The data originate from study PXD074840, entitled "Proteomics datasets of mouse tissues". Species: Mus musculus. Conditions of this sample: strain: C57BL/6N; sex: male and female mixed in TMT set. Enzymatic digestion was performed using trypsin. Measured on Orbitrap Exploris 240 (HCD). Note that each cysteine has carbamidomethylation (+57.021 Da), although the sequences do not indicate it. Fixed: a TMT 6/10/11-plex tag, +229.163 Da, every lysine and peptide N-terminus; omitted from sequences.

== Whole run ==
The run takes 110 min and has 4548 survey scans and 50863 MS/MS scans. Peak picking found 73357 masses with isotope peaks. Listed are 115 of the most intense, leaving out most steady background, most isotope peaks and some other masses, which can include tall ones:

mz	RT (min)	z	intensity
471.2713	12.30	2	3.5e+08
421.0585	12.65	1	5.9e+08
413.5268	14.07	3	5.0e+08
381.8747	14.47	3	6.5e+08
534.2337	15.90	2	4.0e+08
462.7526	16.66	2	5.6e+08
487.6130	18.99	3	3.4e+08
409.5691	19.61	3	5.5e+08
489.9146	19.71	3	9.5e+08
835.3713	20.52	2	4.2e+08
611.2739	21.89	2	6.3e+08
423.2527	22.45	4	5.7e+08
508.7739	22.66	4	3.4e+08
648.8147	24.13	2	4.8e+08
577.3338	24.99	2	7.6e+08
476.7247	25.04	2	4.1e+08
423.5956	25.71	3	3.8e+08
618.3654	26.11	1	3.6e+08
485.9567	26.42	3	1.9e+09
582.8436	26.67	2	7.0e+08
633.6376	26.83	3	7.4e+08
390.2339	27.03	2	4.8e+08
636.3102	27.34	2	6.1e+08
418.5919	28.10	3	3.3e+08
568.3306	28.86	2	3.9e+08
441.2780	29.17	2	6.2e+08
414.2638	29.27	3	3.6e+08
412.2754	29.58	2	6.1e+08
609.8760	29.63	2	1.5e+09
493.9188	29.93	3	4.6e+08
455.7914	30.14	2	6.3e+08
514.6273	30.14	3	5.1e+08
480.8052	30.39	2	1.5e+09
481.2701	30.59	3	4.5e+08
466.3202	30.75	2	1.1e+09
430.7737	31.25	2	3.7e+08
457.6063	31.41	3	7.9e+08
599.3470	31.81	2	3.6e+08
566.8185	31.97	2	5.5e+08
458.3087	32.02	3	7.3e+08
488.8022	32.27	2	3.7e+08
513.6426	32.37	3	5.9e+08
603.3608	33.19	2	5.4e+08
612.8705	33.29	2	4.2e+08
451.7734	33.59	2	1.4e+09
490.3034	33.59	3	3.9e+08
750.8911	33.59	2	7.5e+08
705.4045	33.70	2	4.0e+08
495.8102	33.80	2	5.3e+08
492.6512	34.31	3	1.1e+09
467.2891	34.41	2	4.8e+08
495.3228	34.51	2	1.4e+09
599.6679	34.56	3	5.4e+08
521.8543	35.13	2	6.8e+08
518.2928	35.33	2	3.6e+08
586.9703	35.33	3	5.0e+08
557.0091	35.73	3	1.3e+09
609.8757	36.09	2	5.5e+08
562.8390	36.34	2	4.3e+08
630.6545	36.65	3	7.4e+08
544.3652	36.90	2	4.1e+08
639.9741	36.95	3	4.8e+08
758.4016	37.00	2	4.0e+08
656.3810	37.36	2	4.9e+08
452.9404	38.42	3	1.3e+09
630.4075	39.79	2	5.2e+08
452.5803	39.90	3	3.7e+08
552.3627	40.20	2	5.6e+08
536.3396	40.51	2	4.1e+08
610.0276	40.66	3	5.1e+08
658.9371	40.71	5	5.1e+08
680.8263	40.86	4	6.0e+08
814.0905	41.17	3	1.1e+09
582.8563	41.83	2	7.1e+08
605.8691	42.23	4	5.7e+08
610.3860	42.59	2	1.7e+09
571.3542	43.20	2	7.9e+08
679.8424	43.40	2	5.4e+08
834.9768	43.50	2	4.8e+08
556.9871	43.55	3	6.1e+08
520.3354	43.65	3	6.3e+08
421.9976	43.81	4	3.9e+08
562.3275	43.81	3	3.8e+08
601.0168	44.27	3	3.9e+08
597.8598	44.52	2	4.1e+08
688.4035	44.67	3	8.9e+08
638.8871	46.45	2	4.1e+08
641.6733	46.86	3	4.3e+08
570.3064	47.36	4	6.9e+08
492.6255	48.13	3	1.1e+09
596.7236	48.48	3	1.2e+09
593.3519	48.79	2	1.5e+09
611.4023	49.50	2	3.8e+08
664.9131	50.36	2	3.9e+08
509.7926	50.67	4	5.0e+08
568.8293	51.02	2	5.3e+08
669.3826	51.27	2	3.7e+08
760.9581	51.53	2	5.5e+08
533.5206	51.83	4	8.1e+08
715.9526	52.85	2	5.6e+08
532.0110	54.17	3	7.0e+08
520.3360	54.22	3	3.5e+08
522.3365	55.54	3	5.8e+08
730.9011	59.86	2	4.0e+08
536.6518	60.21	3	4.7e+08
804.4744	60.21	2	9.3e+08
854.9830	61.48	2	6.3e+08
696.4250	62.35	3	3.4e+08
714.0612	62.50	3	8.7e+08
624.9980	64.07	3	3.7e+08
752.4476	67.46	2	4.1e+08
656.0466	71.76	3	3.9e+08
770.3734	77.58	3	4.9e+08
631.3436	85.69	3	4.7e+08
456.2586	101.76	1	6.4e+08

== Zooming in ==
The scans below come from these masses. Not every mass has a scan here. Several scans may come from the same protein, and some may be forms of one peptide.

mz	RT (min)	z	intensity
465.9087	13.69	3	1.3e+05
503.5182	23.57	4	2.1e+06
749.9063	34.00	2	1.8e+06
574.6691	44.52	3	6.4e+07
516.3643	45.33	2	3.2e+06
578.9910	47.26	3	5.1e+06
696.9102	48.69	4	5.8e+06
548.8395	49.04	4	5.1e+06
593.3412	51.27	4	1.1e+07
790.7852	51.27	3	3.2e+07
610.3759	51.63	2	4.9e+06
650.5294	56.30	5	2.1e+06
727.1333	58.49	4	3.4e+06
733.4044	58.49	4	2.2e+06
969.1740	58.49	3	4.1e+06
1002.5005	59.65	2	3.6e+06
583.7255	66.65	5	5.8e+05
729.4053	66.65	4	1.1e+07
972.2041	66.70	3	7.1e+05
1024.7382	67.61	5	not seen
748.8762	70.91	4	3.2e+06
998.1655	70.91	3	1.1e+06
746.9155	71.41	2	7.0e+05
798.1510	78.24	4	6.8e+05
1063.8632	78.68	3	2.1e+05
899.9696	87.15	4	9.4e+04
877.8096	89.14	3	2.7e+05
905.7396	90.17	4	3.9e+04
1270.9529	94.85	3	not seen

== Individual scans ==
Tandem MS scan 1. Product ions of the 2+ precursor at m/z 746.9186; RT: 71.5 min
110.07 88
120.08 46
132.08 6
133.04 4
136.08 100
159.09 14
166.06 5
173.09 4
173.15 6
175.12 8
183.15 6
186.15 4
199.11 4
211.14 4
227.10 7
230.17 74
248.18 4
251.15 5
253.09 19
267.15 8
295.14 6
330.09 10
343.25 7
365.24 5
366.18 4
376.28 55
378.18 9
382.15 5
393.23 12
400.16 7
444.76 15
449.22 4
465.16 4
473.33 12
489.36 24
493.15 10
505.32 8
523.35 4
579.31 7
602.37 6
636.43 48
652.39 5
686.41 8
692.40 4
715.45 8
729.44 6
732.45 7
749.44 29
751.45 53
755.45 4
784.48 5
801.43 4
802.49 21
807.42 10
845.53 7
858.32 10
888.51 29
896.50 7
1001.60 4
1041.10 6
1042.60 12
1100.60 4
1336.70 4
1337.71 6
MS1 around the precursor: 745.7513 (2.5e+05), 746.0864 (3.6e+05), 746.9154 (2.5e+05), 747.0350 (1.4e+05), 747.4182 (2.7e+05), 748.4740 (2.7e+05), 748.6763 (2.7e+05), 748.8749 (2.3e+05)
Annotation: 376.28 [y_1 +K] | 523.35 [y_2 +F] | 686.41 [y_3 +Y] | 801.43 [y_4 +D] | 1100.60 [y_6 +WL] | 393.23 [b_1 +Y] | 579.31 [b_2 +W] | 692.40 [b_3 +L] | 807.42 [b_4 +D] | 896.50 [y_5-H2O] | 365.24 [a_1] | 120.08 [immonium F] | 136.08 [immonium Y] | 159.09 [immonium W] | 230.17 [intact tag]
Suggested sequence: YWLDYFK - very high
Protein: Neutral cholesterol ester hydrolase 1 (Nceh1, Q8BLF1)

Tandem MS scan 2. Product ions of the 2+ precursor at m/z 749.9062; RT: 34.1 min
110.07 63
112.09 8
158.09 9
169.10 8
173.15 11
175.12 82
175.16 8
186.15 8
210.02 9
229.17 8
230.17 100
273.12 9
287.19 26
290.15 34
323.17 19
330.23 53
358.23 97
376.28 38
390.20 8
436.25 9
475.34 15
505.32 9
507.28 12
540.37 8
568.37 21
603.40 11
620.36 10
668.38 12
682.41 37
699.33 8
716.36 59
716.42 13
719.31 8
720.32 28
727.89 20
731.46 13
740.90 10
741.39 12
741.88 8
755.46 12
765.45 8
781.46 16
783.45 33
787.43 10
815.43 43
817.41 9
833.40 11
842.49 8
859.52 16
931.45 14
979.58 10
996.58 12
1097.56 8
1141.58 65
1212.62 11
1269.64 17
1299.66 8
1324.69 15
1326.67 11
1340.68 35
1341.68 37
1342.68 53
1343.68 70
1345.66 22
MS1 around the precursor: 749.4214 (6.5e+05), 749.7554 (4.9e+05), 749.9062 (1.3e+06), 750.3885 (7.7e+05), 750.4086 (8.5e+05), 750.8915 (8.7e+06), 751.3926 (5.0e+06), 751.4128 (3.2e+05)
Annotation: 175.12 [y_1 +R] | 290.15 [y_2 +D] | 716.36 [y_6] | 817.41 [y_7 +T] | 931.45 [y_8 +N] | 1141.58 [y_10 +PL] | 1212.62 [y_11 +A] | 287.19 [b_1 +G] | 358.23 [b_2 +A] | 568.37 [b_4 +PL] | 682.41 [b_5 +N] | 783.45 [b_6 +T] | 979.58 [b_8 +PV] | 1324.69 [b_11 +TED] | 158.09 [y_1-NH3] | 273.12 [y_2-NH3] | 699.33 [y_6-NH3] | 765.45 [b_6-H2O] | 330.23 [a_2] | 540.37 [a_4] | 755.46 [a_6] | 740.90 [precursor-H2O^2+] | 741.39 [precursor-NH3^2+] | 169.10 [int(AP)] | 112.09 [immonium R-NH3] | 230.17 [intact tag]
Suggested sequence: GAPLNTPVTEDR - very high
Protein: Electron transfer flavoprotein-ubiquinone oxidoreductase, mitochondrial (Etfdh, Q921G7)
Likely also present: TNCDLYEK/2 at m/z 750.89, with 376.28 [y_1] | 505.32 [y_2] | 668.38 [y_3] | 720.32 [b_4] | 781.46 [y_4] | 833.40 [b_5]

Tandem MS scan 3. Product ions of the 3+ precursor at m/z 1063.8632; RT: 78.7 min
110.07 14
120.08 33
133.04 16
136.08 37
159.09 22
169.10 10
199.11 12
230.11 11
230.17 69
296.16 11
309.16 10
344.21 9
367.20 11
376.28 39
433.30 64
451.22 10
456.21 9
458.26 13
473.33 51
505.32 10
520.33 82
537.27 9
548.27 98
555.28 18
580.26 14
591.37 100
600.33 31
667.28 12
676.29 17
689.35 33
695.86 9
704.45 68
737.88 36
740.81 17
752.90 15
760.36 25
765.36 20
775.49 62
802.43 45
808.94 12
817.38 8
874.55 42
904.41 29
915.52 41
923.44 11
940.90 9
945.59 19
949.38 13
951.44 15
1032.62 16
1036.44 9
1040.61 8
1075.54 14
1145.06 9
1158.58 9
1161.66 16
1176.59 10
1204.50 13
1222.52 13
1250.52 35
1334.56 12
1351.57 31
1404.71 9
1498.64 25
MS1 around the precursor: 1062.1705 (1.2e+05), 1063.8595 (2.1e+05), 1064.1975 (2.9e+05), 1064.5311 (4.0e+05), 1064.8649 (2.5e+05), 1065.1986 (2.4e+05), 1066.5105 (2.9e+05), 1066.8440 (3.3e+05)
Annotation: 376.28 [y_1 +K] | 433.30 [y_2 +G] | 520.33 [y_3 +S] | 591.37 [y_4 +A] | 704.45 [y_5 +I] | 775.49 [y_6 +A] | 874.55 [y_7 +V] | 945.59 [y_8 +A] | 1032.62 [y_9 +S] | 1161.66 [y_10 +E] | 344.21 [b_1 +N] | 600.33 [b_4 +QGA] | 760.36 [b_5 +C] | 817.38 [b_6 +G] | 904.41 [b_7 +S] | 1250.52 [b_9 +CW] | 1351.57 [b_10 +T] | 1498.64 [b_11 +F] | 1222.52 [a_9] | 230.11 [int(TGA)] | 120.08 [immonium F] | 133.04 [immonium C(cam)] | 159.09 [immonium W] | 230.17 [intact tag]
Suggested sequence: NQGACGSCWTFSTTGALESAVAIASGK - very high
Protein: Pro-cathepsin H (Ctsh, P49935)

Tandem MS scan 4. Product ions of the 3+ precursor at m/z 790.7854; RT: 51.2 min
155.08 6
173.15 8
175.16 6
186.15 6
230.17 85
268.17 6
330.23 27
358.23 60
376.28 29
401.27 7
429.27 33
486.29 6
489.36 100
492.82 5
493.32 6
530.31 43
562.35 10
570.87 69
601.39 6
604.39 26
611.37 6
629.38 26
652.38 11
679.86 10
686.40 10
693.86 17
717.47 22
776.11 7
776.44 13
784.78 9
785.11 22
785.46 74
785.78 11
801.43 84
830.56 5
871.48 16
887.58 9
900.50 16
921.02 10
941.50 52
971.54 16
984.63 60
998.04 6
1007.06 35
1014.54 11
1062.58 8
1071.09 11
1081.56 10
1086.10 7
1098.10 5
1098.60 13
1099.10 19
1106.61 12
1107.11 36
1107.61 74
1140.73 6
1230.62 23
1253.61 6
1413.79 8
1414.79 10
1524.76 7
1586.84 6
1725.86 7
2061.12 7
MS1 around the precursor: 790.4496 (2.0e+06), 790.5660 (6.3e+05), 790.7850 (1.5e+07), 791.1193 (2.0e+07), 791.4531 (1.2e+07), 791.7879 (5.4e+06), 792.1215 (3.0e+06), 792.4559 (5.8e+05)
Annotation: 376.28 [y_1 +K] | 489.36 [y_2 +L] | 604.39 [y_3 +D] | 717.47 [y_4 +L] | 830.56 [y_5 +L] | 887.58 [y_6 +G] | 984.63 [y_7 +P] | 492.82 [y_7^2+] | 1140.73 [y_8 +R] | 570.87 [y_8^2+] | 785.46 [y_12^2+] | 871.48 [y_14^2+ +GD] | 921.02 [y_15^2+ +V] | 971.54 [y_16^2+ +T] | 1007.06 [y_17^2+ +A] | 358.23 [b_1 +Q] | 429.27 [b_2 +A] | 530.31 [b_3 +T] | 629.38 [b_4 +V] | 686.40 [b_5 +G] | 801.43 [b_6 +D] | 900.50 [b_7 +V] | 1014.54 [b_8 +N] | 1230.62 [b_10 +TD] | 693.86 [b_11^2+ +R] | 941.50 [b_16^2+] | 998.04 [b_17^2+ +L] | 562.35 [y_8-NH3^2+] | 611.37 [b_4-H2O] | 330.23 [a_1] | 401.27 [a_2] | 601.39 [a_4] | 784.78 [precursor-H2O^3+] | 785.11 [precursor-NH3^3+] | 155.08 [int(PG)] | 268.17 [int(PGL)] | 230.17 [intact tag] | 493.32 [y_7^2+ iso1]
Suggested sequence: QATVGDVNTDRPGLLDLK - very high
Protein: Acyl-CoA-binding protein (Dbi, P31786)

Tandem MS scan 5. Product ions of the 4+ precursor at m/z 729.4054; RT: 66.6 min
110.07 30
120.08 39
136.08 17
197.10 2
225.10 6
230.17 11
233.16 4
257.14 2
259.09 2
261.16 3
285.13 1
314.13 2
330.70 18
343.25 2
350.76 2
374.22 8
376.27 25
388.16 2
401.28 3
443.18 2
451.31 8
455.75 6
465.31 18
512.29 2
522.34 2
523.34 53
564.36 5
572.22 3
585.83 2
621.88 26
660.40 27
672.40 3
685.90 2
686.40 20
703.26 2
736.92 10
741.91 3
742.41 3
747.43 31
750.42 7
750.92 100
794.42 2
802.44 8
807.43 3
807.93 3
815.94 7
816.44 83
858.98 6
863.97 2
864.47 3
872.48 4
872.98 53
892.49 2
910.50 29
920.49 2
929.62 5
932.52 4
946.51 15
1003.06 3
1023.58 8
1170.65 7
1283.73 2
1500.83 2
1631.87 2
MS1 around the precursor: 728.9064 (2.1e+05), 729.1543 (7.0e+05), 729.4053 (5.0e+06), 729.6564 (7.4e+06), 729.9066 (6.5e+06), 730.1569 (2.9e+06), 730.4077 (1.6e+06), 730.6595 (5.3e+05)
Annotation: 376.27 [y_1 +K] | 523.34 [y_2 +F] | 660.40 [y_3 +H] | 330.70 [y_3^2+] | 747.43 [y_4 +S] | 374.22 [y_4^2+] | 910.50 [y_5 +Y] | 455.75 [y_5^2+] | 1023.58 [y_6 +I] | 512.29 [y_6^2+] | 1170.65 [y_7 +F] | 585.83 [y_7^2+] | 1283.73 [y_8 +L] | 343.25 [b_1 +L] | 350.76 [b_2^2+ +K] | 401.28 [b_3^2+ +T] | 929.62 [b_4 +Q] | 465.31 [b_4^2+] | 564.36 [b_6^2+ +PT] | 621.88 [b_7^2+ +D] | 686.40 [b_8^2+ +E] | 1500.83 [b_9 +E] | 750.92 [b_9^2+] | 1631.87 [b_10 +M] | 816.44 [b_10^2+] | 872.98 [b_11^2+ +L] | 946.51 [b_12^2+ +F] | 1003.06 [b_13^2+ +I] | 892.49 [y_5-H2O] | 741.91 [b_9-H2O^2+] | 742.41 [b_9-NH3^2+] | 807.43 [b_10-H2O^2+] | 807.93 [b_10-NH3^2+] | 863.97 [b_11-H2O^2+] | 864.47 [b_11-NH3^2+] | 197.10 [int(SH-CO)] | 225.10 [int(SH)] | 233.16 [int(LF-CO)] | 257.14 [int(HF-CO)] | 259.09 [int(EE)] | 261.16 [int(LF)] | 285.13 [int(HF)] | 314.13 [int(PTD)] | 388.16 [int(YSH)] | 443.18 [int(PTDE)] | 572.22 [int(PTDEE)] | 703.26 [int(PTDEEM)] | 110.07 [immonium H] | 120.08 [immonium F] | 136.08 [immonium Y] | 230.17 [intact tag]
Suggested sequence: LKTQPTDEEMLFIYSHFK - very high
Protein: Acyl-CoA-binding protein (Dbi, P31786)

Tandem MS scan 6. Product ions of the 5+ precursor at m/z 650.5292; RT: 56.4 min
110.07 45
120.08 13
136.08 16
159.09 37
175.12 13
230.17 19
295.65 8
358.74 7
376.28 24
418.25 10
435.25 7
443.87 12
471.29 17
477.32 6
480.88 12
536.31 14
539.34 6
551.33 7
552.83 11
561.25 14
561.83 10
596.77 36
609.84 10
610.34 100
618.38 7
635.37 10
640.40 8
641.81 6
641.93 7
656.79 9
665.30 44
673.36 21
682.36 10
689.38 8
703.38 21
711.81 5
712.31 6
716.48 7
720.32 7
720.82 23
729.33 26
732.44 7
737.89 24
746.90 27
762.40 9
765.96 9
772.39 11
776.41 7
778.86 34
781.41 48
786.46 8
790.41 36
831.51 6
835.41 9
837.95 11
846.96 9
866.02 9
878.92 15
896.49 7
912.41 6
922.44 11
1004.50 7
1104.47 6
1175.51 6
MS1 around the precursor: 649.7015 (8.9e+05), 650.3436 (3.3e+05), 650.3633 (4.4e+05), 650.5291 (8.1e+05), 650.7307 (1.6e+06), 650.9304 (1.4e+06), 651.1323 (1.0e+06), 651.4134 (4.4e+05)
Annotation: 175.12 [y_1 +R] | 418.25 [y_3 +RS] | 295.65 [y_5^2+ +GD] | 561.25 [y_9^2+] | 596.77 [y_10^2+ +A] | 665.30 [y_11^2+ +H] | 443.87 [y_11^3+] | 729.33 [y_12^2+ +Q] | 778.86 [y_13^2+ +V] | 835.41 [y_14^2+ +I] | 878.92 [y_15^2+ +S] | 922.44 [y_16^2+ +S] | 358.74 [b_2^2+ +KE] | 471.29 [b_5^2+ +PGA] | 552.83 [b_6^2+ +Y] | 610.34 [b_7^2+ +D] | 703.38 [b_8^2+ +W] | 746.90 [b_9^2+ +S] | 790.41 [b_10^2+ +S] | 846.96 [b_11^2+ +I] | 896.49 [b_12^2+ +V] | 1104.47 [y_9-NH3] | 1175.51 [y_10-NH3] | 656.79 [y_11-NH3^2+] | 720.32 [y_12-H2O^2+] | 720.82 [y_12-NH3^2+] | 737.89 [b_9-H2O^2+] | 781.41 [b_10-H2O^2+] | 837.95 [b_11-H2O^2+] | 110.07 [immonium H] | 136.08 [immonium Y] | 159.09 [immonium W] | 230.17 [intact tag]
Suggested sequence: KEPGAYDWSSIVQHACELEGDRSR - very high
Protein: Indolethylamine N-methyltransferase (Inmt, P40936)

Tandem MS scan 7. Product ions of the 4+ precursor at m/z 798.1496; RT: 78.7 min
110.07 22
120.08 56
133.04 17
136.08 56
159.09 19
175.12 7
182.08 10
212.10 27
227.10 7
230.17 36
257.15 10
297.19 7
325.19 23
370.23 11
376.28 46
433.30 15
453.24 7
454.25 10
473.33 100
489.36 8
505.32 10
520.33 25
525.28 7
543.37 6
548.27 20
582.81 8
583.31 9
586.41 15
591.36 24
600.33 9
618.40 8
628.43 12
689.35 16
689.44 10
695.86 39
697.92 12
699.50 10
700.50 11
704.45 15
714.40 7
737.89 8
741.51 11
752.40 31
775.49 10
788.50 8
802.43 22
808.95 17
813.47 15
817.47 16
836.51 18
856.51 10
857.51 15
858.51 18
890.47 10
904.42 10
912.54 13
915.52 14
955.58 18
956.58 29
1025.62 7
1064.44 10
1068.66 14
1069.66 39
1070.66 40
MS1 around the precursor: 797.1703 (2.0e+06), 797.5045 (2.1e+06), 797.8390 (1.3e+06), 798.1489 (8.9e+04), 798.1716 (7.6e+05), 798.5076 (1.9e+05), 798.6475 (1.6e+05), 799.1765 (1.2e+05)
Same neutral mass as scan 3, in a different charge state and at about the same time. Shared peaks include scan 3's b_4, b_7, y_1, y_2, y_3, y_4, y_5 and y_6.
Annotation: 376.28 [y_1 +K] | 433.30 [y_2 +G] | 520.33 [y_3 +S] | 591.36 [y_4 +A] | 704.45 [y_5 +I] | 775.49 [y_6 +A] | 600.33 [b_4] | 904.42 [b_7 +CGS] | 1064.44 [b_8 +C] | 120.08 [immonium F] | 133.04 [immonium C(cam)] | 159.09 [immonium W] | 230.17 [intact tag]
Suggested sequence: NQGACGSCWTFSTTGALESAVAIASGK - high
Protein: Pro-cathepsin H (Ctsh, P49935)
Likely also present: VTIAQGGVLPNIQAVLLPK/3 at m/z 797.17, with 473.33 [y_2] | 543.37 [b_3] | 586.41 [y_3] | 699.50 [y_4] | 856.51 [b_7] | 955.58 [b_8] | 1068.66 [b_9]

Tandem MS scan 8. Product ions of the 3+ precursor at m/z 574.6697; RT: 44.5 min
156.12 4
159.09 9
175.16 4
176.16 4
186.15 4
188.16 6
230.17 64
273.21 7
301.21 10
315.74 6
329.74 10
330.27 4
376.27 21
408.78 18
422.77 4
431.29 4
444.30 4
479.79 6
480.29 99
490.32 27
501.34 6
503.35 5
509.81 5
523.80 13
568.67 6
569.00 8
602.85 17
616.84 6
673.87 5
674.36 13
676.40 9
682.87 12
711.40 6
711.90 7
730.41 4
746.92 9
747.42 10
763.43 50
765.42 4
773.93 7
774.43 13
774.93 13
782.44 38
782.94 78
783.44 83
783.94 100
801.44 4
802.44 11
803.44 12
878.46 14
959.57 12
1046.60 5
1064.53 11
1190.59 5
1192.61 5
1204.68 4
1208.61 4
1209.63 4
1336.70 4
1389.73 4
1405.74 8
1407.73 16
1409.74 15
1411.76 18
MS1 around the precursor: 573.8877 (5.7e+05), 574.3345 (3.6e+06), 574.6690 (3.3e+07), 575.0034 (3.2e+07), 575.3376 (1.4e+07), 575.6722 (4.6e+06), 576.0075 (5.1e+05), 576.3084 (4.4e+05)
Annotation: 376.27 [y_1 +K] | 490.32 [y_2 +N] | 676.40 [y_3 +W] | 763.43 [y_4 +S] | 878.46 [y_5 +D] | 1064.53 [y_6 +W] | 711.40 [y_7^2+ +K] | 301.21 [b_1 +A] | 329.74 [b_2^2+ +K] | 422.77 [b_3^2+ +W] | 959.57 [b_4 +D] | 480.29 [b_4^2+] | 1046.60 [b_5 +S] | 523.80 [b_5^2+] | 616.84 [b_6^2+ +W] | 673.87 [b_7^2+ +N] | 273.21 [a_1] | 568.67 [precursor-H2O^3+] | 569.00 [precursor-NH3^3+] | 159.09 [immonium W] | 230.17 [intact tag] | 711.90 [y_7^2+ iso1]
Suggested sequence: AKWDSWNK - very high
Protein: Acyl-CoA-binding protein (Dbi, P31786)

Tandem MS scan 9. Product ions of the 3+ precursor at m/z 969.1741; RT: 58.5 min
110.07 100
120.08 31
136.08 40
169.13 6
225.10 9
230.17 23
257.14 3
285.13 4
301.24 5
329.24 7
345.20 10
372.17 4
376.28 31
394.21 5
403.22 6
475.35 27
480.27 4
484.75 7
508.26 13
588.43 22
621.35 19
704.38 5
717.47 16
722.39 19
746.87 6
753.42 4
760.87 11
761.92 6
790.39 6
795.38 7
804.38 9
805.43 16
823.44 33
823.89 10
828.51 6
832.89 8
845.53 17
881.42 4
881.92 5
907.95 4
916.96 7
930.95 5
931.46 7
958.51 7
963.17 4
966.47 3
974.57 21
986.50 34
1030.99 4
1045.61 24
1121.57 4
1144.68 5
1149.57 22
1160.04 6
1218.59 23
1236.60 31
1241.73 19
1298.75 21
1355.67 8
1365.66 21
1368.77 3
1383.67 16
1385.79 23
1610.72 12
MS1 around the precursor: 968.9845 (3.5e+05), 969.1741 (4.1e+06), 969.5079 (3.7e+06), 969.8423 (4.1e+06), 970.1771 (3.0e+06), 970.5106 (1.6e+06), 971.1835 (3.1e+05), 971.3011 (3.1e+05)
Annotation: 376.28 [y_1 +K] | 475.35 [y_2 +V] | 588.43 [y_3 +I] | 717.47 [y_4 +E] | 845.53 [y_5 +Q] | 974.57 [y_6 +E] | 1045.61 [y_7 +A] | 1144.68 [y_8 +V] | 1241.73 [y_9 +P] | 1298.75 [y_10 +G] | 1385.79 [y_11 +S] | 761.92 [y_12^2+ +H] | 345.20 [b_1 +D] | 508.26 [b_2 +Y] | 621.35 [b_3 +L] | 722.39 [b_4 +T] | 823.44 [b_5 +T] | 986.50 [b_6 +Y] | 1149.57 [b_7 +Y] | 1236.60 [b_8 +S] | 1383.67 [b_9 +F] | 760.87 [b_10^2+ +H] | 804.38 [b_11^2+ +S] | 832.89 [b_12^2+ +G] | 881.42 [b_13^2+ +P] | 930.95 [b_14^2+ +V] | 966.47 [b_15^2+ +A] | 1030.99 [b_16^2+ +E] | 828.51 [y_5-NH3] | 704.38 [b_4-H2O] | 805.43 [b_5-H2O] | 1218.59 [b_8-H2O] | 1365.66 [b_9-H2O] | 795.38 [b_11-H2O^2+] | 823.89 [b_12-H2O^2+] | 480.27 [a_2] | 958.51 [a_6] | 1121.57 [a_7] | 1355.67 [a_9] | 963.17 [precursor-H2O^3+] | 225.10 [int(HS)] | 257.14 [int(FH-CO)] | 285.13 [int(FH)] | 372.17 [int(SFH)] | 110.07 [immonium H] | 120.08 [immonium F] | 136.08 [immonium Y] | 230.17 [intact tag] | 881.92 [b_13^2+ iso1] | 931.46 [b_14^2+ iso1]
Suggested sequence: DYLTTYYSFHSGPVAEQEIVK - very high
Protein: Indolethylamine N-methyltransferase (Inmt, P40936)

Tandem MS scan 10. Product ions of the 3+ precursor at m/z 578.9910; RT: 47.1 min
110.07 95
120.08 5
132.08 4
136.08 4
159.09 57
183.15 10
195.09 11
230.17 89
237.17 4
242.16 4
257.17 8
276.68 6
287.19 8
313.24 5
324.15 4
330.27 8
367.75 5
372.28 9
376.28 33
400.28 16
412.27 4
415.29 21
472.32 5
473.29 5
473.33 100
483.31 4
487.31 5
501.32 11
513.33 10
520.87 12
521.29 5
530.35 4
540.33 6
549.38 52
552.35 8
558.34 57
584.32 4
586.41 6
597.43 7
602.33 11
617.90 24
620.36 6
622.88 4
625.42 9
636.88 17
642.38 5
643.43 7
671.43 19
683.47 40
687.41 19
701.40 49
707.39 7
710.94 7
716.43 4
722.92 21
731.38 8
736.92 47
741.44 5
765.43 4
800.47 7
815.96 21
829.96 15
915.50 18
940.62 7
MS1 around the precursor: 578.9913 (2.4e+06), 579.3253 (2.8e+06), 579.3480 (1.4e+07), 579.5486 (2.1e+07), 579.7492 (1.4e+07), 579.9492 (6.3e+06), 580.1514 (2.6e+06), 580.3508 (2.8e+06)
Annotation: 376.28 [y_1 +K] | 513.33 [y_2 +H] | 257.17 [y_2^2+] | 642.38 [y_3 +E] | 521.29 [b_2 +YQ] | 620.36 [b_3 +V] | 707.39 [b_4 +S] | 110.07 [immonium H] | 136.08 [immonium Y] | 159.09 [immonium W] | 230.17 [intact tag]
Suggested sequence: YQVSWSLEHK - very high
Protein: Translocon-associated protein subunit delta (Ssr4, Q62186)
Likely also present: GITGIEDKEAWHGKPLPK/5 at m/z 579.35, with 400.28 [b_2] | 473.33 [y_2] | 501.32 [b_3] | 558.34 [b_4] | 586.41 [y_3] | 671.43 [b_5] | 683.47 [y_4] | 800.47 [b_6] | 915.50 [b_7]

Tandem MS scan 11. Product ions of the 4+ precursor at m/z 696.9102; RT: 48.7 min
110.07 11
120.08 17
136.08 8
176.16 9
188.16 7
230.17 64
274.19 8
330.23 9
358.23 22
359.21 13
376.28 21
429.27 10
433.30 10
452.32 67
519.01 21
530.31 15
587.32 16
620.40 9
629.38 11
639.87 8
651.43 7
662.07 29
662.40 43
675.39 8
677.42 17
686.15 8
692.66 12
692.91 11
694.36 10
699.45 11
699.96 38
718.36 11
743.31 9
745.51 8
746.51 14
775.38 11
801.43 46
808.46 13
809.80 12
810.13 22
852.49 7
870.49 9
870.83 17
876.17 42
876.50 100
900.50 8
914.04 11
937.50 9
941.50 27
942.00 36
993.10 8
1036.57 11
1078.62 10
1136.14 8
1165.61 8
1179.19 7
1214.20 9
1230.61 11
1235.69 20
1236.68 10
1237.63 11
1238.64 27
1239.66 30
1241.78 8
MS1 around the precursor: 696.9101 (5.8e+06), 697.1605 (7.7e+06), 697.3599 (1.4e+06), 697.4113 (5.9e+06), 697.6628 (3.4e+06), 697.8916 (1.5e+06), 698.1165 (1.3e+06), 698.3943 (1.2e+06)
Against scan 4, this peptide measures about 414.28 Da heavier. Shared peaks include that scan's b_2, b_3, b_4, b_6, b_7, b_10, b_16^2+ and y_1. Shifted by that mass, divided by the ion's charge: that scan's y_7^2+ to 699.96 (y_9^2+ here), y_14^2+ to 1078.62 (y_16^2+ here), y_17^2+ to 1214.20 (y_19^2+ here).
Annotation: 376.28 [y_1 +K] | 433.30 [y_2 +G] | 452.32 [y_4^2+ +LK] | 651.43 [y_8^2+] | 699.96 [y_9^2+ +P] | 519.01 [y_10^3+ +R] | 662.07 [y_14^3+] | 1078.62 [y_16^2+ +GD] | 1214.20 [y_19^2+ +ATV] | 809.80 [y_19^3+] | 358.23 [b_1 +Q] | 429.27 [b_2 +A] | 530.31 [b_3 +T] | 629.38 [b_4 +V] | 801.43 [b_6 +GD] | 900.50 [b_7 +V] | 1230.61 [b_10 +NTD] | 941.50 [b_16^2+] | 330.23 [a_1] | 692.66 [precursor-NH3^4+] | 230.17 [intact tag] | 662.40 [y_14^3+ iso1] | 692.91 [precursor-NH3^4+ iso1] | 810.13 [y_19^3+ iso1] | 942.00 [b_16^2+ iso1]
Suggested sequence: QATVGDVNTDRPGLLDLKGK - very high
Protein: Acyl-CoA-binding protein (Dbi, P31786)

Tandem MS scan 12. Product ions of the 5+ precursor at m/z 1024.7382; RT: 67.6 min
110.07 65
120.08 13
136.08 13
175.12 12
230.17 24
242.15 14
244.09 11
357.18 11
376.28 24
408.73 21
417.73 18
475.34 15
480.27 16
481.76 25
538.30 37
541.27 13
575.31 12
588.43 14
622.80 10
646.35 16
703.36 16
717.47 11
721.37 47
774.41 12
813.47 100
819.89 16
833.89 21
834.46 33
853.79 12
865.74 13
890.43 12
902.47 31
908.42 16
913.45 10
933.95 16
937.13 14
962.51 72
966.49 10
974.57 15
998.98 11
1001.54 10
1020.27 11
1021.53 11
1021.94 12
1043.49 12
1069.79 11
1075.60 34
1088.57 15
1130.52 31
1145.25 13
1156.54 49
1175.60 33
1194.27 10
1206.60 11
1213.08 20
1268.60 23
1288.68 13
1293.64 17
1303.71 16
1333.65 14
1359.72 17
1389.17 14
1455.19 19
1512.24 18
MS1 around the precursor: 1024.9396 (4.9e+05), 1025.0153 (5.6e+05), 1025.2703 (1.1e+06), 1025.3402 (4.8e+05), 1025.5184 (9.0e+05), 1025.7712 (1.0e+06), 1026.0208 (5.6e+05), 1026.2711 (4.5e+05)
Against scan 9, the neutral mass is about 2214.15 Da heavier. Shared peaks include scan 9's y_1, y_2, y_3, y_4 and y_6.
Annotation: 376.28 [y_1 +K] | 475.34 [y_2 +V] | 588.43 [y_3 +I] | 717.47 [y_4 +E] | 974.57 [y_6 +EQ] | 853.79 [b_16^3+] | 110.07 [immonium H] | 120.08 [immonium F] | 136.08 [immonium Y] | 230.17 [intact tag]
Suggested sequence: VYIGGEDYEKEFTPKDYLTTYYSFHSGPVAEQEIVK - low
Protein: Indolethylamine N-methyltransferase (Inmt, P40936), if the peptide is right

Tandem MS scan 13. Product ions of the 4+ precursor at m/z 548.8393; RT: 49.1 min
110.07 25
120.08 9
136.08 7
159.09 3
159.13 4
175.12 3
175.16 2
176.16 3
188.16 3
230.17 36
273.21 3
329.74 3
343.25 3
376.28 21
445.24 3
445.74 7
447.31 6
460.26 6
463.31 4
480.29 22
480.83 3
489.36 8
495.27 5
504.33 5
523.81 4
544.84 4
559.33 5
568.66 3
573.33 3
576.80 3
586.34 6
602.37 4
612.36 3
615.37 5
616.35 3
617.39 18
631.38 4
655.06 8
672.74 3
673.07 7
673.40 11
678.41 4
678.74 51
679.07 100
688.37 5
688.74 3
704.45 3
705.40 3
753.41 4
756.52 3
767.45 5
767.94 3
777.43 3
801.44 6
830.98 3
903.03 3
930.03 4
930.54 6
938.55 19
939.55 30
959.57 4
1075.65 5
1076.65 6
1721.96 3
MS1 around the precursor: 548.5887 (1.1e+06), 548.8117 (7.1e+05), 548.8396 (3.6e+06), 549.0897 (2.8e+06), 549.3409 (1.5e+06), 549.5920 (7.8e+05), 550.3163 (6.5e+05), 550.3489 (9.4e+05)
Compared with scan 8, the neutral mass is about 470.34 Da heavier. Shared peaks include that scan's b_2^2+, b_4, b_4^2+, b_5^2+ and y_1.
Annotation: 376.28 [y_1 +K] | 489.36 [y_2 +L] | 480.83 [y_4^2+ +NK] | 617.39 [y_6^2+ +SW] | 767.94 [y_8^2+ +WD] | 631.38 [y_9^3+ +K] | 329.74 [b_2^2+ +AK] | 959.57 [b_4 +WD] | 480.29 [b_4^2+] | 523.81 [b_5^2+ +S] | 568.66 [b_8^3+ +WNK] | 273.21 [a_1] | 159.09 [immonium W] | 230.17 [intact tag]
Suggested sequence: AKWDSWNKLK - very high
Protein: Acyl-CoA-binding protein (Dbi, P31786)

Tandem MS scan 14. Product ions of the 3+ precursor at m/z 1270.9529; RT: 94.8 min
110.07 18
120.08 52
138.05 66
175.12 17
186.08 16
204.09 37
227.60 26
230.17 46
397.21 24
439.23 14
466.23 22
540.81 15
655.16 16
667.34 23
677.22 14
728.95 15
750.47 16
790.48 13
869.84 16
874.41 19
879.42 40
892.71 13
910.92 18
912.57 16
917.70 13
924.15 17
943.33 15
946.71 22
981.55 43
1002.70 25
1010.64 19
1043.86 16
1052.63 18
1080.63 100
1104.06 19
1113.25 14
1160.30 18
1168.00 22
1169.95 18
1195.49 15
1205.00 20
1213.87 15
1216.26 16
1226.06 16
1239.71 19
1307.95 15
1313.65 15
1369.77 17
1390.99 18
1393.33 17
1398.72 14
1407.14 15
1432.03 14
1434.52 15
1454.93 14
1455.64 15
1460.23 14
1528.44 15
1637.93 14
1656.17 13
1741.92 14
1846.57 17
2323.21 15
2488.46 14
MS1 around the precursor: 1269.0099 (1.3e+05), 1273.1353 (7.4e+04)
Annotation: 175.12 [y_1 +R] | 439.23 [y_3 +TY] | 667.34 [y_5 +ID] | 879.42 [y_7 +PD] | 1168.00 [y_19^2+] | 981.55 [b_8] | 1080.63 [b_9 +V] | 1407.14 [y_24-NH3^2+] | 1052.63 [a_9] | 397.21 [int(PLAD)] | 120.08 [immonium F] | 230.17 [intact tag]
Suggested sequence: TPPLGSAQVPLADCVLTFLAMECACPDIDTYR - low
Protein: Indolethylamine N-methyltransferase (Inmt, P40936), if the peptide is right

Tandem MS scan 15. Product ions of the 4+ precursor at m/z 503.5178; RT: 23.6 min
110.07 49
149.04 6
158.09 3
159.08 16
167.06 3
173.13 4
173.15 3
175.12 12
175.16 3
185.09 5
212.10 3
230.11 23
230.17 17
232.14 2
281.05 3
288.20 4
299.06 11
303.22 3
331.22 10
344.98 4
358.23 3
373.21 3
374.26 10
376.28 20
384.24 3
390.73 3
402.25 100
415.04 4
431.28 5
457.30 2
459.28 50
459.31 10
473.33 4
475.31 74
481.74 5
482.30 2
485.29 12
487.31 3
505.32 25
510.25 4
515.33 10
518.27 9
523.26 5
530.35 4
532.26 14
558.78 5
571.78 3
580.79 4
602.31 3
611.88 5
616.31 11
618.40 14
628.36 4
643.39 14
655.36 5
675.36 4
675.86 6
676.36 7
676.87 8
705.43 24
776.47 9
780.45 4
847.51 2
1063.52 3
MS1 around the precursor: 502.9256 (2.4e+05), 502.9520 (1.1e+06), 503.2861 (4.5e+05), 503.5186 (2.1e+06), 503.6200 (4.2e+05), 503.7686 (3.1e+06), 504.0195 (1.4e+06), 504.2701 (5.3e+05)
Annotation: 175.12 [y_1 +R] | 288.20 [y_2 +L] | 515.33 [y_4 +LN] | 643.39 [y_5 +Q] | 780.45 [y_6 +H] | 390.73 [y_6^2+] | 481.74 [b_7^2+] | 1063.52 [b_8 +T] | 532.26 [b_8^2+] | 580.79 [b_9^2+ +P] | 616.31 [b_10^2+ +A] | 158.09 [y_1-NH3] | 523.26 [b_8-H2O^2+] | 571.78 [b_9-H2O^2+] | 110.07 [immonium H] | 230.17 [intact tag]
Suggested sequence: SREESSGTPAHQLNLR - very high
Protein: Fermitin family homolog 2 (Fermt2, Q8CIB5)

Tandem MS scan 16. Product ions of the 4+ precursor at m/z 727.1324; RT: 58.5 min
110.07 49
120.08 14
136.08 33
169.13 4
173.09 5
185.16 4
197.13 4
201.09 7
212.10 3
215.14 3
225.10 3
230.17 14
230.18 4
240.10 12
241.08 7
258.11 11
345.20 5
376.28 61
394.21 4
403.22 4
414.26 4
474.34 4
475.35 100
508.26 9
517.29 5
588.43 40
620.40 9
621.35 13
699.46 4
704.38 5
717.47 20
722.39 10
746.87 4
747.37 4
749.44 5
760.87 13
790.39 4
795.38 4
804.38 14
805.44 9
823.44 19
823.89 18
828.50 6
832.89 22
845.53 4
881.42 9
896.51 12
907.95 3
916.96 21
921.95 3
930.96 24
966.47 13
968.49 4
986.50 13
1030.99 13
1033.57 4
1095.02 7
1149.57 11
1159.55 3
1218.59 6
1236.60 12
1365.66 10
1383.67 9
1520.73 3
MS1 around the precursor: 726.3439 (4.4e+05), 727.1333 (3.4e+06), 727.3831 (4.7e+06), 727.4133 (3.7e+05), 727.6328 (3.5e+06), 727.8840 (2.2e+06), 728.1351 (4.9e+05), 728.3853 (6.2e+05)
The same neutral mass as scan 9, at another charge and at about the same time. The peaks in common include scan 9's b_14^2+, b_15^2+, b_16^2+, y_1, y_2, y_3, y_4 and y_5.
Annotation: 376.28 [y_1 +K] | 475.35 [y_2 +V] | 588.43 [y_3 +I] | 717.47 [y_4 +E] | 845.53 [y_5 +Q] | 345.20 [b_1 +D] | 508.26 [b_2 +Y] | 621.35 [b_3 +L] | 722.39 [b_4 +T] | 823.44 [b_5 +T] | 986.50 [b_6 +Y] | 1149.57 [b_7 +Y] | 1236.60 [b_8 +S] | 1383.67 [b_9 +F] | 1520.73 [b_10 +H] | 760.87 [b_10^2+] | 804.38 [b_11^2+ +S] | 832.89 [b_12^2+ +G] | 881.42 [b_13^2+ +P] | 930.96 [b_14^2+ +V] | 966.47 [b_15^2+ +A] | 1030.99 [b_16^2+ +E] | 1095.02 [b_17^2+ +Q] | 1159.55 [b_18^2+ +E] | 699.46 [y_4-H2O] | 828.50 [y_5-NH3] | 414.26 [y_5-H2O^2+] | 704.38 [b_4-H2O] | 805.44 [b_5-H2O] | 968.49 [b_6-H2O] | 1218.59 [b_8-H2O] | 1365.66 [b_9-H2O] | 795.38 [b_11-H2O^2+] | 823.89 [b_12-H2O^2+] | 921.95 [b_14-H2O^2+] | 169.13 [int(PV-CO)] | 173.09 [int(AE-CO)] | 197.13 [int(PV)] | 201.09 [int(AE)] | 215.14 [int(LT)] | 225.10 [int(HS)] | 240.10 [int(EQ-H2O)] | 258.11 [int(EQ)] | 110.07 [immonium H] | 120.08 [immonium F] | 136.08 [immonium Y] | 230.17 [intact tag]
Suggested sequence: DYLTTYYSFHSGPVAEQEIVK - very high
Protein: Indolethylamine N-methyltransferase (Inmt, P40936)

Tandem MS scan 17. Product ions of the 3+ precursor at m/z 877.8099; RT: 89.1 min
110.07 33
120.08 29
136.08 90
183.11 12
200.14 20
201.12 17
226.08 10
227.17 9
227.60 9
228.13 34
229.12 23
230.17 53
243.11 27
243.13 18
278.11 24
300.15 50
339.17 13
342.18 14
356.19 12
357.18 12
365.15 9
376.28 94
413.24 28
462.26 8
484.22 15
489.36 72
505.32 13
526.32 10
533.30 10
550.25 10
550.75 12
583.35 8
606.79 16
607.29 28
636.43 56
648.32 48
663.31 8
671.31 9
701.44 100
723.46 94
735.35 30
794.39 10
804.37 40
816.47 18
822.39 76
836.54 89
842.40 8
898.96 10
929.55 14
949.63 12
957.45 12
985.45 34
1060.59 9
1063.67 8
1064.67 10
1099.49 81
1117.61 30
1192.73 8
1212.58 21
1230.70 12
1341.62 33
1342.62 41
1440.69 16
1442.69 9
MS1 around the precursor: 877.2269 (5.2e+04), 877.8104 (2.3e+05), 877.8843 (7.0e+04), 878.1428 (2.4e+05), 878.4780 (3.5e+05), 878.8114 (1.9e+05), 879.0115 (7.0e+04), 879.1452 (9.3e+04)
Annotation: 376.28 [y_1 +K] | 489.36 [y_2 +L] | 636.43 [y_3 +F] | 723.46 [y_4 +S] | 836.54 [y_5 +L] | 949.63 [y_6 +I] | 1063.67 [y_7 +N] | 462.26 [b_2 +TM] | 533.30 [b_3 +A] | 648.32 [b_4 +D] | 735.35 [b_5 +S] | 822.39 [b_6 +S] | 985.45 [b_7 +Y] | 1099.49 [b_8 +N] | 1212.58 [b_9 +L] | 1341.62 [b_10 +E] | 1440.69 [b_11 +V] | 804.37 [b_6-H2O] | 794.39 [a_6] | 957.45 [a_7] | 183.11 [int(LS-H2O)] | 200.14 [int(NL-CO)] | 201.12 [int(LS)] | 227.17 [int(IL)] | 228.13 [int(NL)] | 229.12 [int(EV)] | 243.11 [int(QN)] | 243.13 [int(LE)] | 278.11 [int(YN)] | 339.17 [int(NLE-H2O)] | 342.18 [int(VQN)] | 356.19 [int(QNI)] | 357.18 [int(NLE)] | 365.15 [int(SYN)] | 120.08 [immonium F] | 136.08 [immonium Y] | 230.17 [intact tag] | 1064.67 [y_7 iso1] | 1342.62 [b_10 iso1]
Suggested sequence: TMADSSYNLEVQNILSFLK - very high
Protein: Fermitin family homolog 2 (Fermt2, Q8CIB5)

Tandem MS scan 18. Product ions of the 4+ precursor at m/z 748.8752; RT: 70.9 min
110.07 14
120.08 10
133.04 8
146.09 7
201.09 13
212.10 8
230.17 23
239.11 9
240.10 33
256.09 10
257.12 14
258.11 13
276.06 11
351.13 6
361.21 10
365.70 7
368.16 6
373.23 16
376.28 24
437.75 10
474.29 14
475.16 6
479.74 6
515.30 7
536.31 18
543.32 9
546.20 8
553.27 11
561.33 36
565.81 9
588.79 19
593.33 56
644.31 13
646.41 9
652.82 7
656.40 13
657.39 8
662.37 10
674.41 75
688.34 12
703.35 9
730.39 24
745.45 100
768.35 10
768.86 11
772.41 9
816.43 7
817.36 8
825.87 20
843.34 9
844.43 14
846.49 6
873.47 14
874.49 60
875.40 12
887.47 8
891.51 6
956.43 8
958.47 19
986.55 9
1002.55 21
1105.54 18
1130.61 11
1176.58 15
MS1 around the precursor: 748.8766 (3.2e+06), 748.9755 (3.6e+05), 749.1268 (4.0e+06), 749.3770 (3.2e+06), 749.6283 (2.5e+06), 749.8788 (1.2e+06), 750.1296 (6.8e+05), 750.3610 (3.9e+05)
Annotation: 376.28 [y_1 +K] | 536.31 [y_2 +C] | 593.33 [y_3 +G] | 730.39 [y_4 +H] | 365.70 [y_4^2+] | 844.43 [y_5 +N] | 958.47 [y_6 +N] | 479.74 [y_6^2+] | 1105.54 [y_7 +F] | 553.27 [y_7^2+] | 1176.58 [y_8 +A] | 588.79 [y_8^2+] | 652.82 [y_9^2+ +Q] | 688.34 [y_10^2+ +A] | 768.35 [y_11^2+ +C] | 825.87 [y_12^2+ +D] | 875.40 [y_13^2+ +V] | 361.21 [b_1 +M] | 474.29 [b_2 +L] | 561.33 [b_3 +S] | 674.41 [b_4 +L] | 745.45 [b_5 +A] | 874.49 [b_6 +E] | 1002.55 [b_7 +Q] | 1130.61 [b_8 +Q] | 644.31 [y_9-NH3^2+] | 817.36 [y_12-NH3^2+] | 543.32 [b_3-H2O] | 656.40 [b_4-H2O] | 646.41 [a_4] | 846.49 [a_6] | 201.09 [int(AE)] | 240.10 [int(EQ-H2O)] | 257.12 [int(QQ)] | 258.11 [int(EQ)] | 276.06 [int(DC)] | 475.16 [int(DCAQ)] | 110.07 [immonium H] | 120.08 [immonium F] | 133.04 [immonium C(cam)] | 230.17 [intact tag] | 768.86 [y_11^2+ iso1]
Suggested sequence: MLSLAEQQLVDCAQAFNNHGCK - very high
Protein: Pro-cathepsin H (Ctsh, P49935)

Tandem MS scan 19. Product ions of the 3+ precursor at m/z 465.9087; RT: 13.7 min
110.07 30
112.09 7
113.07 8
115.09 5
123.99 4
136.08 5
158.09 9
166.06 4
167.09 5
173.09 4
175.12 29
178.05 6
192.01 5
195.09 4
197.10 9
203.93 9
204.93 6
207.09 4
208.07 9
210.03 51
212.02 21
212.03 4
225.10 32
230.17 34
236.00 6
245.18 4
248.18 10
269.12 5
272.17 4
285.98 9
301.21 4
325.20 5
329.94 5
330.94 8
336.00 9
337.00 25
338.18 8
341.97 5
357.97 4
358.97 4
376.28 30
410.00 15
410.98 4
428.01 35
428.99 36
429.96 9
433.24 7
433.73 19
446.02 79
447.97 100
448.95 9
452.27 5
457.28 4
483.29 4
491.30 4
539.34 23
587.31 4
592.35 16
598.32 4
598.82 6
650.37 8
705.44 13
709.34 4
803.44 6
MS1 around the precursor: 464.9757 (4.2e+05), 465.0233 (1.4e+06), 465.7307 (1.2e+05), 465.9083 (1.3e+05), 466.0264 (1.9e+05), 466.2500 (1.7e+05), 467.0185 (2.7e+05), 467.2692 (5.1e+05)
Annotation: none made
Suggested sequence: no peptide assigned

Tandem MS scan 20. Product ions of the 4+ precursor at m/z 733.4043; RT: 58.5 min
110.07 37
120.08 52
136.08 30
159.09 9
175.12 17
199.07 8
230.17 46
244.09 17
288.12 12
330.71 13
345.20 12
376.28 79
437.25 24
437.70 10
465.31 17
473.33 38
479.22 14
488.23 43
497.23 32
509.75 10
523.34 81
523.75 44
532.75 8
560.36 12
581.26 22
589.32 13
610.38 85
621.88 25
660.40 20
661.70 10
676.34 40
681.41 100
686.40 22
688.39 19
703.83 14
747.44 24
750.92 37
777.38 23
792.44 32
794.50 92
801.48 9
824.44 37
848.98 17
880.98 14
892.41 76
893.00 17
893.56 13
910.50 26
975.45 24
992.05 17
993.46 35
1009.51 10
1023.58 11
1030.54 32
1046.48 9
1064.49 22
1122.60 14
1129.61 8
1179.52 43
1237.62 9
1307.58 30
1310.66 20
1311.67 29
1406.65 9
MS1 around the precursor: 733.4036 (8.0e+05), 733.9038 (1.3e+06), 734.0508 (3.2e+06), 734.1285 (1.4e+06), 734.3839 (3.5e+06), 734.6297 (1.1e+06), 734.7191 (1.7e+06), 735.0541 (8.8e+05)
Compared with scan 5, this peptide measures about 16.00 Da heavier. Shared peaks include scan 5's b_9^2+, y_1, y_2, y_3, y_3^2+, y_4, y_5 and y_6. Shifted by that mass, divided by the ion's charge: that scan's b_10^2+ to 824.44, b_11^2+ to 880.98.
Annotation: 376.28 [y_1 +K] | 523.34 [y_2 +F] | 660.40 [y_3 +H] | 330.71 [y_3^2+] | 747.44 [y_4 +S] | 910.50 [y_5 +Y] | 1023.58 [y_6 +I] | 465.31 [b_4^2+] | 621.88 [b_7^2+ +PTD] | 686.40 [b_8^2+ +E] | 750.92 [b_9^2+ +E] | 824.44 [b_10^2+ +M[Oxidation]] | 880.98 [b_11^2+ +L] | 110.07 [immonium H] | 120.08 [immonium F] | 136.08 [immonium Y] | 230.17 [intact tag]
Suggested sequence: LKTQPTDEEM[Oxidation]LFIYSHFK - very high
Protein: Acyl-CoA-binding protein (Dbi, P31786)
Likely also present: ETTDTDTADQVIASFK/3 at m/z 734.05, with 610.38 [y_3] | 676.34 [b_4] | 681.41 [y_4] | 777.38 [b_5] | 794.50 [y_5] | 892.41 [b_6] | 893.56 [y_6] | 993.46 [b_7] | 1064.49 [b_8] | 1179.52 [b_9] | 1307.58 [b_10] | 1406.65 [b_11]

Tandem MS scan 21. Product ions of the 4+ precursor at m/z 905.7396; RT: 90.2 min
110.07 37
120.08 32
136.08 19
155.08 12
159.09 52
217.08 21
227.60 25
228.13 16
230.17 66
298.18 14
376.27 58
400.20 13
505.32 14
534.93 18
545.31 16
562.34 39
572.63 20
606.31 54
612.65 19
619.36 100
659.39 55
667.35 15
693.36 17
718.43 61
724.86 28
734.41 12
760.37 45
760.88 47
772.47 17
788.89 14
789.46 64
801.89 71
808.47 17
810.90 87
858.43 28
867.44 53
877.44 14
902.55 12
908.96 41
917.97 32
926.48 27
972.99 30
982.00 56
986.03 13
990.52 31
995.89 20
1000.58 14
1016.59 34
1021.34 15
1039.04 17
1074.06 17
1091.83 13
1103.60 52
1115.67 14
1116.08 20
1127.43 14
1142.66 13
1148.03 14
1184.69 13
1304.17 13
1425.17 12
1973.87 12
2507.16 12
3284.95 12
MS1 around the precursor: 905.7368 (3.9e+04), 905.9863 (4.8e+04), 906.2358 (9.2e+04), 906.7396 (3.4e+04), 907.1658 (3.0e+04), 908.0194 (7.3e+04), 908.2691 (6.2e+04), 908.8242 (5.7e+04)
Annotation: 376.27 [y_1 +K] | 505.32 [y_2 +E] | 562.34 [y_3 +G] | 619.36 [y_4 +G] | 718.43 [y_5 +V] | 789.46 [y_6 +A] | 902.55 [y_7 +L] | 1016.59 [y_8 +N] | 1115.67 [y_9 +V] | 1000.58 [y_17^2+] | 545.31 [b_5^2+] | 667.35 [b_7^2+ +DE] | 724.86 [b_8^2+ +D] | 760.37 [b_9^2+ +A] | 810.90 [b_10^2+ +T] | 867.44 [b_11^2+ +L] | 917.97 [b_12^2+ +T] | 982.00 [b_13^2+ +Q] | 1074.06 [b_15^2+ +LA] | 801.89 [b_10-H2O^2+] | 858.43 [b_11-H2O^2+] | 908.96 [b_12-H2O^2+] | 972.99 [b_13-H2O^2+] | 1116.08 [b_16-NH3^2+] | 228.13 [int(NL)] | 400.20 [int(WVN)] | 159.09 [immonium W] | 230.17 [intact tag] | 760.88 [b_9^2+ iso1]
Suggested sequence: KMQDQDEDATLTQLATAWVNLAVGGEK - very high
Protein: Coatomer subunit epsilon (Cope, O89079)

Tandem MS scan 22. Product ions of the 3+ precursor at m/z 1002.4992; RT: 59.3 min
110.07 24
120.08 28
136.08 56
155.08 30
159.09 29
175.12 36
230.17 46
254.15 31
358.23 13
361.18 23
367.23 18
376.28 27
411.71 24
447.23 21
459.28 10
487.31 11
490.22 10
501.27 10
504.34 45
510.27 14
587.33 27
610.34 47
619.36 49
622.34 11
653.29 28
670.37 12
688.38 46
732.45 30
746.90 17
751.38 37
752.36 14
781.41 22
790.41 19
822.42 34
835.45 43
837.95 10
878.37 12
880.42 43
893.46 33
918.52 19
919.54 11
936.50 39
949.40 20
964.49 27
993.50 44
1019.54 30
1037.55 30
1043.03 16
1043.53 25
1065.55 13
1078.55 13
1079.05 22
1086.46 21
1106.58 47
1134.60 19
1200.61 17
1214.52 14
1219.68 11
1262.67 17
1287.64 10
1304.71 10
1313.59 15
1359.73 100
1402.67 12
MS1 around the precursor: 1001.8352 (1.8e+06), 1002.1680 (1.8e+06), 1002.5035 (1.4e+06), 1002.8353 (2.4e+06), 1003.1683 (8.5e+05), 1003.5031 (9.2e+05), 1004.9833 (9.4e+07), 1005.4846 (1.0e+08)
Relative to scan 6, this peptide measures about 243.13 Da lighter. The peaks in common include scan 6's b_7^2+, b_9^2+, b_10^2+ and y_1.
Annotation: 175.12 [y_1 +R] | 878.37 [y_7] | 949.40 [y_8 +A] | 1086.46 [y_9 +H] | 1214.52 [y_10 +Q] | 1313.59 [y_11 +V] | 1219.68 [b_7] | 610.34 [b_7^2+] | 746.90 [b_9^2+ +WS] | 790.41 [b_10^2+ +S] | 781.41 [b_10-H2O^2+] | 837.95 [b_11-H2O^2+] | 110.07 [immonium H] | 136.08 [immonium Y] | 159.09 [immonium W] | 230.17 [intact tag]
Suggested sequence: KEPGAYDWSSIVQHACELEGDR - high
Protein: Indolethylamine N-methyltransferase (Inmt, P40936)

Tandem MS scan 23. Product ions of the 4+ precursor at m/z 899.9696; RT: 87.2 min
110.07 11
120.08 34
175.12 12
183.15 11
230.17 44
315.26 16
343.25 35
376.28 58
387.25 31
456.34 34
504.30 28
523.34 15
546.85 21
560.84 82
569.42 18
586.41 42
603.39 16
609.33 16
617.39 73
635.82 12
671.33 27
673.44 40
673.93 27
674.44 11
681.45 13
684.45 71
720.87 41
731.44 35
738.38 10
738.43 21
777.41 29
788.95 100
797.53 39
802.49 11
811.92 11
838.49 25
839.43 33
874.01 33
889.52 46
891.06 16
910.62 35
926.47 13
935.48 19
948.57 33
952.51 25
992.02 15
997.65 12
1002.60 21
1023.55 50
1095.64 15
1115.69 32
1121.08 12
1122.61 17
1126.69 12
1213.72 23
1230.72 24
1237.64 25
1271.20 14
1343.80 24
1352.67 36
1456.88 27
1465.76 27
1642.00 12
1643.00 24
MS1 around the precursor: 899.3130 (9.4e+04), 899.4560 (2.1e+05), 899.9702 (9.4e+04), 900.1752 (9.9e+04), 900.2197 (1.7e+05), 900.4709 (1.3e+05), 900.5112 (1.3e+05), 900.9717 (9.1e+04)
Annotation: 376.28 [y_1 +K] | 523.34 [y_2 +F] | 738.43 [y_4 +SQ] | 948.57 [y_6 +PI] | 1095.64 [y_7 +F] | 635.82 [b_9^2+] | 671.33 [b_10^2+ +A] | 720.87 [b_11^2+ +V] | 777.41 [b_12^2+ +L] | 935.48 [b_15^2+ +STQ] | 992.02 [b_16^2+ +L] | 811.92 [b_13-H2O^2+] | 926.47 [b_15-H2O^2+] | 110.07 [immonium H] | 120.08 [immonium F] | 230.17 [intact tag]
Suggested sequence: VIDELSSCHAVLSTQLADAMMFPISQFK - high
Protein: DCC-interacting protein 13-alpha (Appl1, Q8K3H0)
Likely also present: IILDLISESPIK/2 at m/z 900.07, with 456.34 [b_2] | 569.42 [b_3] | 586.41 [y_3] | 673.44 [y_4] | 684.45 [b_4] | 797.53 [b_5] | 802.49 [y_5] | 889.52 [y_6] | 910.62 [b_6] | 997.65 [b_7] | 1002.60 [y_7] | 1115.69 [y_8] | 1126.69 [b_8] | 1213.72 [b_9] | 1230.72 [y_9] | 1343.80 [y_10] | 1456.88 [y_11]

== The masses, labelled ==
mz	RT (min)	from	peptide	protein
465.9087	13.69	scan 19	no label	-
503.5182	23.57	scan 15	SREESSGTPAHQLNLR	Fermt2
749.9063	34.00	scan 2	GAPLNTPVTEDR	Etfdh
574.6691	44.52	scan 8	AKWDSWNK	Dbi
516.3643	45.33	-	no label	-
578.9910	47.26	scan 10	YQVSWSLEHK	Ssr4
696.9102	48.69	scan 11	QATVGDVNTDRPGLLDLKGK	Dbi
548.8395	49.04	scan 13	AKWDSWNKLK	Dbi
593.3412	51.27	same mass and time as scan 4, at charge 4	QATVGDVNTDRPGLLDLK	Dbi
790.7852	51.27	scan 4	QATVGDVNTDRPGLLDLK	Dbi
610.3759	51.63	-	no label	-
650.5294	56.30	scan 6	KEPGAYDWSSIVQHACELEGDRSR	Inmt
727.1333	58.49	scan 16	DYLTTYYSFHSGPVAEQEIVK	Inmt
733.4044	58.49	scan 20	LKTQPTDEEM[Oxidation]LFIYSHFK	Dbi
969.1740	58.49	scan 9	DYLTTYYSFHSGPVAEQEIVK	Inmt
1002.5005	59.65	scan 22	KEPGAYDWSSIVQHACELEGDR	Inmt
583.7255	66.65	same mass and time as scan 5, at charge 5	LKTQPTDEEMLFIYSHFK	Dbi
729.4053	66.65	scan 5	LKTQPTDEEMLFIYSHFK	Dbi
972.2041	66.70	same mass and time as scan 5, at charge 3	LKTQPTDEEMLFIYSHFK	Dbi
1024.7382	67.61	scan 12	VYIGGEDYEKEFTPKDYLTTYYSFHSGPVAEQEIVK (uncertain)	Inmt, if the peptide is right
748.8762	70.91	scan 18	MLSLAEQQLVDCAQAFNNHGCK	Ctsh
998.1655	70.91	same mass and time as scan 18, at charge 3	MLSLAEQQLVDCAQAFNNHGCK	Ctsh
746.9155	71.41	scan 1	YWLDYFK	Nceh1
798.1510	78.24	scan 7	NQGACGSCWTFSTTGALESAVAIASGK	Ctsh
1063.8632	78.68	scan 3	NQGACGSCWTFSTTGALESAVAIASGK	Ctsh
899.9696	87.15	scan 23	VIDELSSCHAVLSTQLADAMMFPISQFK	Appl1
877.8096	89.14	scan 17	TMADSSYNLEVQNILSFLK	Fermt2
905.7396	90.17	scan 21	KMQDQDEDATLTQLATAWVNLAVGGEK	Cope
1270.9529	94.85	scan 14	TPPLGSAQVPLADCVLTFLAMECACPDIDTYR (uncertain)	Inmt, if the peptide is right

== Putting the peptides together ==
- Scans 3, 7 and 18: 2 peptides of Pro-cathepsin H (Ctsh, P49935). These scans cover residues 132-180 of its 333 residues.
- Scans 4, 5, 8, 11, 13 and 20: 5 peptides of Acyl-CoA-binding protein (Dbi, P31786). These scans cover residues 16-63 of its 87 residues.
- Scans 6, 9, 16 and 22: 3 peptides of Indolethylamine N-methyltransferase (Inmt, P40936). These scans cover residues 20-40 and 101-124 of its 264 residues. Scans 12 and 14 may belong here too.
- Scans 15 and 17: 2 peptides of Fermitin family homolog 2 (Fermt2, Q8CIB5). These scans cover residues 409-424 and 479-497 of its 680 residues.